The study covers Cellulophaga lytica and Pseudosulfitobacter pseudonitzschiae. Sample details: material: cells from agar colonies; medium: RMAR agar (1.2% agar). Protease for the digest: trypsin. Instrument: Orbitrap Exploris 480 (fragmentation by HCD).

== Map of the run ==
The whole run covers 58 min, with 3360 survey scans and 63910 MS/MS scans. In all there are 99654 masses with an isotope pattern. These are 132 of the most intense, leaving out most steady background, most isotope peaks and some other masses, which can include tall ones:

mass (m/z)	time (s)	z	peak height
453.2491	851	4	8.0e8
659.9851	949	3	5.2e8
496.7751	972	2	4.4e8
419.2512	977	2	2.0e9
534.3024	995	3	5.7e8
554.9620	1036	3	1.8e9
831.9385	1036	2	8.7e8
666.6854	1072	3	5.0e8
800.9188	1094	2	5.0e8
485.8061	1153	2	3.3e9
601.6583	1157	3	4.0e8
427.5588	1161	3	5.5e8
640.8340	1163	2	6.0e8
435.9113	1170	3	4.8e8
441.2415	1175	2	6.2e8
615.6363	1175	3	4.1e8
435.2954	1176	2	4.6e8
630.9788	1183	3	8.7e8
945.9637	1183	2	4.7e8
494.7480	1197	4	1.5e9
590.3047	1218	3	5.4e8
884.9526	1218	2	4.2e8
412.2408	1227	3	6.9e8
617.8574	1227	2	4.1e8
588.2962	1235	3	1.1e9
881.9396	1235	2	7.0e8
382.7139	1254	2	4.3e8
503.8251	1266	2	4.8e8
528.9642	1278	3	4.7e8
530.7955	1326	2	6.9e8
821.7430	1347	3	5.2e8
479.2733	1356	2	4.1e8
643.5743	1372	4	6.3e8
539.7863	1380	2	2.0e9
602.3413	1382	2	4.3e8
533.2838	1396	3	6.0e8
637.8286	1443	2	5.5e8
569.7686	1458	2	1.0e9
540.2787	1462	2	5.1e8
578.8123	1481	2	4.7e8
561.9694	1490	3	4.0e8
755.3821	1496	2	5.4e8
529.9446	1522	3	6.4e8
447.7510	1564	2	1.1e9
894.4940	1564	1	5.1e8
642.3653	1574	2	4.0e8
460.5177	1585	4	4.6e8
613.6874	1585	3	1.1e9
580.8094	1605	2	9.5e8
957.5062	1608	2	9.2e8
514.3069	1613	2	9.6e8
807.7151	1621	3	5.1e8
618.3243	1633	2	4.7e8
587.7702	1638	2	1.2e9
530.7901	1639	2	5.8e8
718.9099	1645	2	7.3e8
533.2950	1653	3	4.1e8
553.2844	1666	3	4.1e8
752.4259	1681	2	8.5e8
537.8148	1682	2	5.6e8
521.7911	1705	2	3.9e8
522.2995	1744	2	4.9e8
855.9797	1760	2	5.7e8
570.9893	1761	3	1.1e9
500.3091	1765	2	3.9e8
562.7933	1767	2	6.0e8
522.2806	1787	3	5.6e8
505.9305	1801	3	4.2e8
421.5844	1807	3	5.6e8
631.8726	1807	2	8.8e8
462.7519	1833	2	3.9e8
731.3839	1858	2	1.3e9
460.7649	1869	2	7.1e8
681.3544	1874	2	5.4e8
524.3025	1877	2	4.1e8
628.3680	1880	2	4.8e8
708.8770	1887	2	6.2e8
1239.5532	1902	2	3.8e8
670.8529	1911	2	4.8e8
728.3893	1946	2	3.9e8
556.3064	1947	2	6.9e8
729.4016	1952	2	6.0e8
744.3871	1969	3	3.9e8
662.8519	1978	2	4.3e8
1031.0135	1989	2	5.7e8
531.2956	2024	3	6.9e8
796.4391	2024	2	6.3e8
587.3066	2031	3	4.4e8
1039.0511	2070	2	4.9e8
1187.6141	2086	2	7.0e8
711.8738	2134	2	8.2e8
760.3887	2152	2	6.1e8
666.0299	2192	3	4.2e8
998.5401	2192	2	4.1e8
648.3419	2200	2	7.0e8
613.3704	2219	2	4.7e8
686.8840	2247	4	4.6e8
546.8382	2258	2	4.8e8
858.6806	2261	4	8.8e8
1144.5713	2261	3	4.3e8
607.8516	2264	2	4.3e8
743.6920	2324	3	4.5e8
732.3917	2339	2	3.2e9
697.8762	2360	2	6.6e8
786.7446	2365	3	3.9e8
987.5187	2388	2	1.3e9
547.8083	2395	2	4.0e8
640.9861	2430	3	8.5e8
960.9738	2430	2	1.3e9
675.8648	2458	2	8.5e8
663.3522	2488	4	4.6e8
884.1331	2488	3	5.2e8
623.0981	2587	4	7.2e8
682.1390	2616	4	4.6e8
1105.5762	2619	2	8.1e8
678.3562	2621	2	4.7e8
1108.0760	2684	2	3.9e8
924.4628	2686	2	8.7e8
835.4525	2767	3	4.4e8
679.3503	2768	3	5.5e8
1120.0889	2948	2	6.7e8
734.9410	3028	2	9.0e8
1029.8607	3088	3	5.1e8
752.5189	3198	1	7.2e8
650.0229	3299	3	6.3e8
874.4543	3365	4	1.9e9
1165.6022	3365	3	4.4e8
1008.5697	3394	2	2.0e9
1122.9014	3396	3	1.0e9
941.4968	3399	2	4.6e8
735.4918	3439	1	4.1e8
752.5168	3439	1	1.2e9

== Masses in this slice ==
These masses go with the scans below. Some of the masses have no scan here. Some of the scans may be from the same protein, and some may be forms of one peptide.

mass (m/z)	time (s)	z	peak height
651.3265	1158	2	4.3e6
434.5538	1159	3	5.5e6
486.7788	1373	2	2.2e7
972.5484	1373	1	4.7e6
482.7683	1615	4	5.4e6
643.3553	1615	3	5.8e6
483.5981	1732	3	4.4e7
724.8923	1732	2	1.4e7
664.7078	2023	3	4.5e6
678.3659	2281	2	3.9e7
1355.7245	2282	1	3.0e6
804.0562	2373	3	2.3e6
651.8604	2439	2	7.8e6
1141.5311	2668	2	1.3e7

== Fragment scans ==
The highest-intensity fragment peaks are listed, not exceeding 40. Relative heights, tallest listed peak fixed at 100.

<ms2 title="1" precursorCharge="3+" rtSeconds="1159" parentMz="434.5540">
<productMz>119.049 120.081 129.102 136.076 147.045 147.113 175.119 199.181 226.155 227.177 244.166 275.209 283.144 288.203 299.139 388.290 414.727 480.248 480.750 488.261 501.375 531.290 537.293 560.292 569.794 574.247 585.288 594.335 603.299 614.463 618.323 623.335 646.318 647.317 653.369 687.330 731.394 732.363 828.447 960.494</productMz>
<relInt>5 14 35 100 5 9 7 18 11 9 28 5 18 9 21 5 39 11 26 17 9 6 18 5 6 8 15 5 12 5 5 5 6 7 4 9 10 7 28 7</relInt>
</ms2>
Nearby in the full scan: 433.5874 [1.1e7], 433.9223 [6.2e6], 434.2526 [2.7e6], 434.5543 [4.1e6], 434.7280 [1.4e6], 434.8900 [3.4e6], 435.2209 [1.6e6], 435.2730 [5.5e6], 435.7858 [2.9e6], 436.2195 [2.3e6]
Fragment assignments: 147.113: y1 | 244.166: y2 | 603.299: y5 | 731.394: y6 | 828.447: y7 | 414.727: y7^2+ | 488.261: y8^2+ | 569.794: y9^2+ | 129.102: y1-H2O | 226.155: y2-H2O | 585.288: y5-H2O | 299.139: a2 | 120.081: immonium F | 136.076: immonium Y
Proposed sequence: YYFPKETEPK (prob. 99%)
Source protein: Gliding motility-associated lipoprotein GldB (Celly_2006, F0RDR7)

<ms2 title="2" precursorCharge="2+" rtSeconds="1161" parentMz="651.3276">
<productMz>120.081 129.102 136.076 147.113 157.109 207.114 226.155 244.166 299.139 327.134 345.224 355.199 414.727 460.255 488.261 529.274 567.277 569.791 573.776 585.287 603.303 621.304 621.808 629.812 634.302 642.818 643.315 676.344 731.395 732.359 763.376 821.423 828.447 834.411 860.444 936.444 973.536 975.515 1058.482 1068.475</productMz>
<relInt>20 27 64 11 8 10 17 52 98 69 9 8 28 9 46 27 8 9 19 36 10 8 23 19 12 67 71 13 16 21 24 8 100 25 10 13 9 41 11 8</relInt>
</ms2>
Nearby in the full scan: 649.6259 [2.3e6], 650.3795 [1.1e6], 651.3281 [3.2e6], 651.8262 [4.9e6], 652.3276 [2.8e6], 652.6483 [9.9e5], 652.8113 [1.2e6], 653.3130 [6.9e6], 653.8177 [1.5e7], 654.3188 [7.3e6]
The same neutral mass as scan 1, at another charge and at about the same time. Shared peaks include that scan's y1, y2, y5, y6, y7, y7^2+, y8^2+ and y9^2+.
Fragment assignments: 147.113: y1 | 244.166: y2 | 603.303: y5 | 731.395: y6 | 828.447: y7 | 414.727: y7^2+ | 975.515: y8 | 488.261: y8^2+ | 569.791: y9^2+ | 327.134: b2 | 1058.482: b8 | 129.102: y1-H2O | 226.155: y2-H2O | 355.199: y3-H2O | 585.287: y5-H2O | 299.139: a2 | 120.081: immonium F | 136.076: immonium Y
Proposed sequence: YYFPKETEPK (prob. 99%)
Source protein: Gliding motility-associated lipoprotein GldB (Celly_2006, F0RDR7)

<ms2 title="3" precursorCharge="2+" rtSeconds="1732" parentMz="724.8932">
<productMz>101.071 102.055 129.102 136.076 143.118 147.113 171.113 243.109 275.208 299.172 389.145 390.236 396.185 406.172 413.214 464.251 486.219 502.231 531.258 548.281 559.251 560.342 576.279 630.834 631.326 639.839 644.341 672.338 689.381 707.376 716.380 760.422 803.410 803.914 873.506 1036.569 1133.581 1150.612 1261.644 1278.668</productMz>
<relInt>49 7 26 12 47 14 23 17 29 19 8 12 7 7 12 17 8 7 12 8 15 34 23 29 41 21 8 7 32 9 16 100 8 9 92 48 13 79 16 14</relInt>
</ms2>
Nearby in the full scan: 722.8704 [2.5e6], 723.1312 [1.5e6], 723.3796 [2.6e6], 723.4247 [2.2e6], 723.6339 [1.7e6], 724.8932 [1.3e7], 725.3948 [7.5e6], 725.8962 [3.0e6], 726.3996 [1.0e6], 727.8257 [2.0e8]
Fragment assignments: 147.113: y1 | 275.208: y2 | 390.236: y3 | 560.342: y5 | 689.381: y6 | 760.422: y7 | 873.506: y8 | 1036.569: y9 | 1150.612: y10 | 1278.668: y11 | 639.839: y11^2+ | 171.113: b2 | 299.172: b3 | 413.214: b4 | 576.279: b5 | 129.102: y1-H2O | 1133.581: y10-NH3 | 1261.644: y11-NH3 | 630.834: y11-H2O^2+ | 631.326: y11-NH3^2+ | 396.185: b4-NH3 | 559.251: b5-NH3 | 672.338: b6-NH3 | 143.118: a2 | 548.281: a5 | 716.380: prec-NH3^2+ | 243.109: internal QN | 406.172: internal QNY | 101.071: immonium Q | 102.055: immonium E | 136.076: immonium Y
Proposed sequence: GLQNYIAEGLDKK (prob. 99%)
Source protein: Gliding motility-associated lipoprotein GldB (Celly_2006, F0RDR7)

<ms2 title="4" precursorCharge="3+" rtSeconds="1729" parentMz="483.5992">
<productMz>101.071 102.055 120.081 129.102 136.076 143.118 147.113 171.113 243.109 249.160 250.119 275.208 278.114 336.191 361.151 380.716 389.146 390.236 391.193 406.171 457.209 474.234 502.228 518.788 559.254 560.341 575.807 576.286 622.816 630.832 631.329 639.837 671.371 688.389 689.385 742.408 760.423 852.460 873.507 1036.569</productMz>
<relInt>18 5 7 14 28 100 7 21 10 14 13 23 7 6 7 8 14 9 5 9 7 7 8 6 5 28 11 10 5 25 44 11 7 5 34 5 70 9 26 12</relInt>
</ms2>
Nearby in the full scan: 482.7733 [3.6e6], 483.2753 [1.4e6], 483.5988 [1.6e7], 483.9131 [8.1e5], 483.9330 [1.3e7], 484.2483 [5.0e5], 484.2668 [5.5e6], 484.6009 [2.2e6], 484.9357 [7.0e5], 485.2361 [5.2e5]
The same neutral mass as scan 3, at another charge and at about the same time. The peaks in common include that scan's y2, y3, y5, y6, y7, y8, y9 and y11^2+.
Fragment assignments: 147.113: y1 | 275.208: y2 | 390.236: y3 | 560.341: y5 | 689.385: y6 | 760.423: y7 | 380.716: y7^2+ | 873.507: y8 | 1036.569: y9 | 518.788: y9^2+ | 575.807: y10^2+ | 639.837: y11^2+ | 171.113: b2 | 129.102: y1-H2O | 671.371: y6-H2O | 336.191: y6-H2O^2+ | 742.408: y7-H2O | 630.832: y11-H2O^2+ | 631.329: y11-NH3^2+ | 559.254: b5-NH3 | 143.118: a2 | 243.109: internal QN | 250.119: internal NY-CO | 278.114: internal NY | 406.171: internal QNY | 101.071: immonium Q | 102.055: immonium E | 136.076: immonium Y
Proposed sequence: GLQNYIAEGLDKK (prob. 99%)
Source protein: Gliding motility-associated lipoprotein GldB (Celly_2006, F0RDR7)

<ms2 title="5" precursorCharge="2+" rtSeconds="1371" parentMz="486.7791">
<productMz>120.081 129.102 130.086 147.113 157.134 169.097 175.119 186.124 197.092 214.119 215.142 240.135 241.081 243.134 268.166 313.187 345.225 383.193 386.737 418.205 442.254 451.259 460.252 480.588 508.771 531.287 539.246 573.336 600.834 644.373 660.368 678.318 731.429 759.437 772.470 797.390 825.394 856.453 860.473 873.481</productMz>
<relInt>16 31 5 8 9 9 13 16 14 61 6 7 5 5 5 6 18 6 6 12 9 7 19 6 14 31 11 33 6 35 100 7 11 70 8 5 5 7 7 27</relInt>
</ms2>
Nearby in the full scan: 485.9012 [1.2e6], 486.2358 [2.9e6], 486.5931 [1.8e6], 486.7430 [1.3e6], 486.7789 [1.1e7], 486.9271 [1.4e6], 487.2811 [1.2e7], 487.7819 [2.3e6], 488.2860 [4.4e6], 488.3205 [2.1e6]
Fragment assignments: 175.119: y1 | 345.225: y3 | 460.252: y4 | 573.336: y5 | 660.368: y6 | 759.437: y7 | 873.481: y8 | 214.119: b2 | 313.187: b3 | 856.453: y8-NH3 | 197.092: b2-NH3 | 383.193: b4-NH3 | 186.124: a2
Proposed sequence: VNVSLDVAR (prob. 99%)
Source protein: Gliding motility-associated lipoprotein GldB (Celly_2006, F0RDR7)

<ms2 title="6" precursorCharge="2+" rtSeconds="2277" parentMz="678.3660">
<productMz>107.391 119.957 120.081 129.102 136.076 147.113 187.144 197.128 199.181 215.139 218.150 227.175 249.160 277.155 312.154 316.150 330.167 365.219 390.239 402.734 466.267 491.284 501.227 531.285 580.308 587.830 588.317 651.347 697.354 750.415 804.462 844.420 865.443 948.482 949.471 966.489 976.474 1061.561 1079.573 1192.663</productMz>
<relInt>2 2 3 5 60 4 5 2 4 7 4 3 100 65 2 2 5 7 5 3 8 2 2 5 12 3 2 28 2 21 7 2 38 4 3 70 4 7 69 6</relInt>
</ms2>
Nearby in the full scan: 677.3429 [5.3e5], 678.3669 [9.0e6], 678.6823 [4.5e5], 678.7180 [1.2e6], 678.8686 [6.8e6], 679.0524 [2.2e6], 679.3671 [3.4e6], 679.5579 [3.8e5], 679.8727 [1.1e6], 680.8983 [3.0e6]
Fragment assignments: 147.113: y1 | 218.150: y2 | 365.219: y3 | 466.267: y4 | 580.308: y5 | 651.347: y6 | 750.415: y7 | 865.443: y8 | 966.489: y9 | 1079.573: y10 | 1192.663: y11 | 277.155: b2 | 390.239: b3 | 491.284: b4 | 129.102: y1-H2O | 948.482: y9-H2O | 949.471: y9-NH3 | 1061.561: y10-H2O | 531.285: y10-H2O^2+ | 587.830: y11-H2O^2+ | 588.317: y11-NH3^2+ | 249.160: a2 | 187.144: internal LT-CO | 197.128: internal LT-H2O | 199.181: internal LL-CO | 215.139: internal LT | 227.175: internal LL | 312.154: internal LTD-H2O | 316.150: internal TDV | 330.167: internal LTD | 120.081: immonium F | 136.076: immonium Y
Proposed sequence: YLLTDVANTFAK (prob. 99%)
Source protein: Gliding motility-associated lipoprotein GldB (Celly_2006, F0RDR7)

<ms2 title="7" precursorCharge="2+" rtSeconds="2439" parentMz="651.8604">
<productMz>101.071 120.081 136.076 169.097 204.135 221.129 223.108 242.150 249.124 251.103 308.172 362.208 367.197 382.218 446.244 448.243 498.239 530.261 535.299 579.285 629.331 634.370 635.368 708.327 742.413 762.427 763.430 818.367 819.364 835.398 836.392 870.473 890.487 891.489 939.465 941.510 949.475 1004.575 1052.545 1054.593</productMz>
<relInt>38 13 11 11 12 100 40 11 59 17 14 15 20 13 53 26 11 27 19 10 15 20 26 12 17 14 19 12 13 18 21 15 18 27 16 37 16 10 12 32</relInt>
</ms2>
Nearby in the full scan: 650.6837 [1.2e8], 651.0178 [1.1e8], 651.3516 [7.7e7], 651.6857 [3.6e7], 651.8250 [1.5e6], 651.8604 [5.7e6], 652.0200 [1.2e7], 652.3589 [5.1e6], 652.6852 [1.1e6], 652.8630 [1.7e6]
Fragment assignments: 204.135: y2 | 367.197: y3 | 530.261: y4 | 629.331: y5 | 742.413: y6 | 870.473: y7 | 941.510: y8 | 1054.593: y9 | 249.124: b2 | 362.208: b3 | 221.129: a2 | 242.150: internal QL | 101.071: immonium Q | 120.081: immonium F | 136.076: immonium Y
Proposed sequence: TFLAQLVYYGK (prob. 99%)
Source protein: Gliding motility-associated lipoprotein GldB (Celly_2006, F0RDR7)
Probably co-isolated: VAHINVQQLLQEMPAMK (3+, m/z 650.68): 308.172: b3 | 446.244: y4 | 535.299: b5 | 634.370: b6 | 762.427: b7 | 890.487: b8

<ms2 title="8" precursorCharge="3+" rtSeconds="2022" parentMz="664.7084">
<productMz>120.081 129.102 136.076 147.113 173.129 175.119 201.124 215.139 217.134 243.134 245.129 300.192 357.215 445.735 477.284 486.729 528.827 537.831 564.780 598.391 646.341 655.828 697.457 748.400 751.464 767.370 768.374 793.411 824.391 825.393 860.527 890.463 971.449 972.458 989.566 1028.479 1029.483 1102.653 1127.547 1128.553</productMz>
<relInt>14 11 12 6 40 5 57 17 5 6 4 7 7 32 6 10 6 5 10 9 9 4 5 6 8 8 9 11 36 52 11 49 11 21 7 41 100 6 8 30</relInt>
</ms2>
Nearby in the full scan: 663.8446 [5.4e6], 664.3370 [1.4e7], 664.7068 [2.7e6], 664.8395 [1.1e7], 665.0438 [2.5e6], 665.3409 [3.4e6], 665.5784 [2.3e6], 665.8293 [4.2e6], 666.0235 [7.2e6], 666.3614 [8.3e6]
Fragment assignments: 147.113: y1 | 646.341: y6 | 793.411: y7 | 890.463: y8 | 445.735: y8^2+ | 243.134: b2 | 989.566: b8 | 1102.653: b9 | 129.102: y1-H2O | 300.192: y3-NH3 | 215.139: a2 | 357.215: internal DKL | 120.081: immonium F | 136.076: immonium Y
Proposed sequence: ELYVKDKLIPFVDDAVK (prob. 90%)
Source protein: Gliding motility-associated lipoprotein GldB (Celly_2006, F0RDR7)

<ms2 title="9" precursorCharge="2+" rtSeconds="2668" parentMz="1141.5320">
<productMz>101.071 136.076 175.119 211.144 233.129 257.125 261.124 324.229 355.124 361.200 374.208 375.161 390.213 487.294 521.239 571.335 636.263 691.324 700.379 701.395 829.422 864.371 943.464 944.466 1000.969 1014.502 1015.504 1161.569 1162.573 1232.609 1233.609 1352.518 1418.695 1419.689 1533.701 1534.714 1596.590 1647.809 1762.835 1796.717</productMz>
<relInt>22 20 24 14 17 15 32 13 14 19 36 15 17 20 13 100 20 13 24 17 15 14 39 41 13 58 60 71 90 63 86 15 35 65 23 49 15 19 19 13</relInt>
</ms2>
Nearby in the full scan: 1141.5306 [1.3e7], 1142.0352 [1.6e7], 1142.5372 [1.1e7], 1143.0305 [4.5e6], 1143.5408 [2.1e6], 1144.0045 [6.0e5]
Fragment assignments: 175.119: y1 | 361.200: y2 | 571.335: y4 | 700.379: y5 | 829.422: y6 | 943.464: y7 | 1014.502: y8 | 1161.569: y9 | 1232.609: y10 | 1418.695: y11 | 1533.701: y12 | 521.239: b4 | 636.263: b5 | 864.371: b7 | 1000.969: y16-NH3^2+ | 211.144: internal PI | 257.125: internal QQ | 101.071: immonium Q | 136.076: immonium Y | 944.466: y7 isotope | 1015.504: y8 isotope | 1162.573: y9 isotope | 1233.609: y10 isotope
Proposed sequence: YTQQDLDWAFANEEPIWR (prob. 99%)
Source protein: Gliding motility-associated lipoprotein GldB (Celly_2006, F0RDR7)
Probably co-isolated: YPIISIEDGMDENDWDGWK (2+, m/z 1142.00): 261.124: b2 | 374.208: b3 | 390.213: y3 | 487.294: b4 | 691.324: y5 | 1352.518: y11 | 1596.590: y13 | 1796.717: y15

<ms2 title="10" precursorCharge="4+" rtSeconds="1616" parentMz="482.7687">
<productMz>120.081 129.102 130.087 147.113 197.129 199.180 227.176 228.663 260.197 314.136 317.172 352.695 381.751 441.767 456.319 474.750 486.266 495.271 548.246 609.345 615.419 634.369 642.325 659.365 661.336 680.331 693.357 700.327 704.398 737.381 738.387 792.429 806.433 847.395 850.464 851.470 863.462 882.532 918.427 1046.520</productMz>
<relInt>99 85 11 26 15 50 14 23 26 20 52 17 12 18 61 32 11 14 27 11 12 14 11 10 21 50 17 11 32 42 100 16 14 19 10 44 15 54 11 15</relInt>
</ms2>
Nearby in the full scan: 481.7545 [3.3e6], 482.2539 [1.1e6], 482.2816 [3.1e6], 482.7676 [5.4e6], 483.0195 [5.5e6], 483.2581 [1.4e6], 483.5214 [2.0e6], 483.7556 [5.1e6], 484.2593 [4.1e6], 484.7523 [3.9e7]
Fragment assignments: 147.113: y1 | 260.197: y2 | 456.319: y4 | 228.663: y4^2+ | 882.532: y8 | 441.767: y8^2+ | 634.369: y12^2+ | 548.246: b4 | 661.336: b5 | 847.395: b7 | 918.427: b8 | 1046.520: b9 | 680.331: b12^2+ | 129.102: y1-H2O | 130.087: y1-NH3 | 197.129: internal PV | 314.136: internal PTD | 120.081: immonium F
Proposed sequence: FDREIADAKPTDIPVLK (prob. 99%)
Source protein: Gliding motility-associated lipoprotein GldB (Celly_2006, F0RDR7)

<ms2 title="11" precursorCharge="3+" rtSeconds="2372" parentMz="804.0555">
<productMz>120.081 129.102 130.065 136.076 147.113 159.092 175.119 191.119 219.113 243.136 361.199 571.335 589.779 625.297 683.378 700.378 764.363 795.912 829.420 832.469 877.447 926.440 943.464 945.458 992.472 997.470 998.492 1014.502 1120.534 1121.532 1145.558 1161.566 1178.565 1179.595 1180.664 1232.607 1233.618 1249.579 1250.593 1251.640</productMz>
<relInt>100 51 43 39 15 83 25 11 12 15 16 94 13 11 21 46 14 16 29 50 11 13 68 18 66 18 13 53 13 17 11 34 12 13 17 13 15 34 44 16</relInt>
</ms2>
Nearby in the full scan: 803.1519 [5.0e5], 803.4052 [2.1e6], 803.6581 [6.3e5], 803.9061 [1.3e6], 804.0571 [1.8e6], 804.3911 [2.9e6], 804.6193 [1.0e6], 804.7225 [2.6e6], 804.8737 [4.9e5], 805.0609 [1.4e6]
Compared with scan 9, the neutral mass is about 128.10 Da heavier. The peaks in common include that scan's y2, y4, y5, y6, y7, y8, y9 and y10. Moved by the same mass: that scan's b5 to 764.363 (b6 here), b7 to 992.472 (b8 here).
Fragment assignments: 175.119: y1 | 361.199: y2 | 571.335: y4 | 700.378: y5 | 829.420: y6 | 943.464: y7 | 1014.502: y8 | 1161.566: y9 | 1232.607: y10 | 764.363: b6 | 877.447: b7 | 992.472: b8 | 589.779: b9^2+ | 1249.579: b10 | 625.297: b10^2+ | 926.440: y7-NH3 | 997.470: y8-NH3 | 191.119: internal AF-CO | 219.113: internal AF | 120.081: immonium F | 136.076: immonium Y | 159.092: immonium W | 1233.618: y10 isotope | 1250.593: b10 isotope
Proposed sequence: KYTQQDLDWAFANEEPIWR (prob. 99%)
Source protein: Gliding motility-associated lipoprotein GldB (Celly_2006, F0RDR7)

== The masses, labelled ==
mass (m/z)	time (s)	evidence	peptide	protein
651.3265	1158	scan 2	YYFPKETEPK	Gliding motility-associated lipoprotein GldB (F0RDR7)
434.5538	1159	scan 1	YYFPKETEPK	Gliding motility-associated lipoprotein GldB (F0RDR7)
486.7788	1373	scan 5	VNVSLDVAR	Gliding motility-associated lipoprotein GldB (F0RDR7)
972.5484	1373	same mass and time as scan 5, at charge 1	VNVSLDVAR	Gliding motility-associated lipoprotein GldB (F0RDR7)
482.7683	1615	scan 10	FDREIADAKPTDIPVLK	Gliding motility-associated lipoprotein GldB (F0RDR7)
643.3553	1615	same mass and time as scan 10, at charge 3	FDREIADAKPTDIPVLK	Gliding motility-associated lipoprotein GldB (F0RDR7)
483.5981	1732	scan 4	GLQNYIAEGLDKK	Gliding motility-associated lipoprotein GldB (F0RDR7)
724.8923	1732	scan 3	GLQNYIAEGLDKK	Gliding motility-associated lipoprotein GldB (F0RDR7)
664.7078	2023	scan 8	ELYVKDKLIPFVDDAVK	Gliding motility-associated lipoprotein GldB (F0RDR7)
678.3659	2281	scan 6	YLLTDVANTFAK	Gliding motility-associated lipoprotein GldB (F0RDR7)
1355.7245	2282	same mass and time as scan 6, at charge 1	YLLTDVANTFAK	Gliding motility-associated lipoprotein GldB (F0RDR7)
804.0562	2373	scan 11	KYTQQDLDWAFANEEPIWR	Gliding motility-associated lipoprotein GldB (F0RDR7)
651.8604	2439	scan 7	TFLAQLVYYGK	Gliding motility-associated lipoprotein GldB (F0RDR7)
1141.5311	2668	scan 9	YTQQDLDWAFANEEPIWR	Gliding motility-associated lipoprotein GldB (F0RDR7)

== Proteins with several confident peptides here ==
- Scans 1, 2, 3, 4, 5, 6, 7, 8, 9, 10 and 11: 9 peptides of Gliding motility-associated lipoprotein GldB (Celly_2006, F0RDR7). These scans cover residues 31-56, 111-120, 158-182, 193-220 and 222-240 of its 321 residues.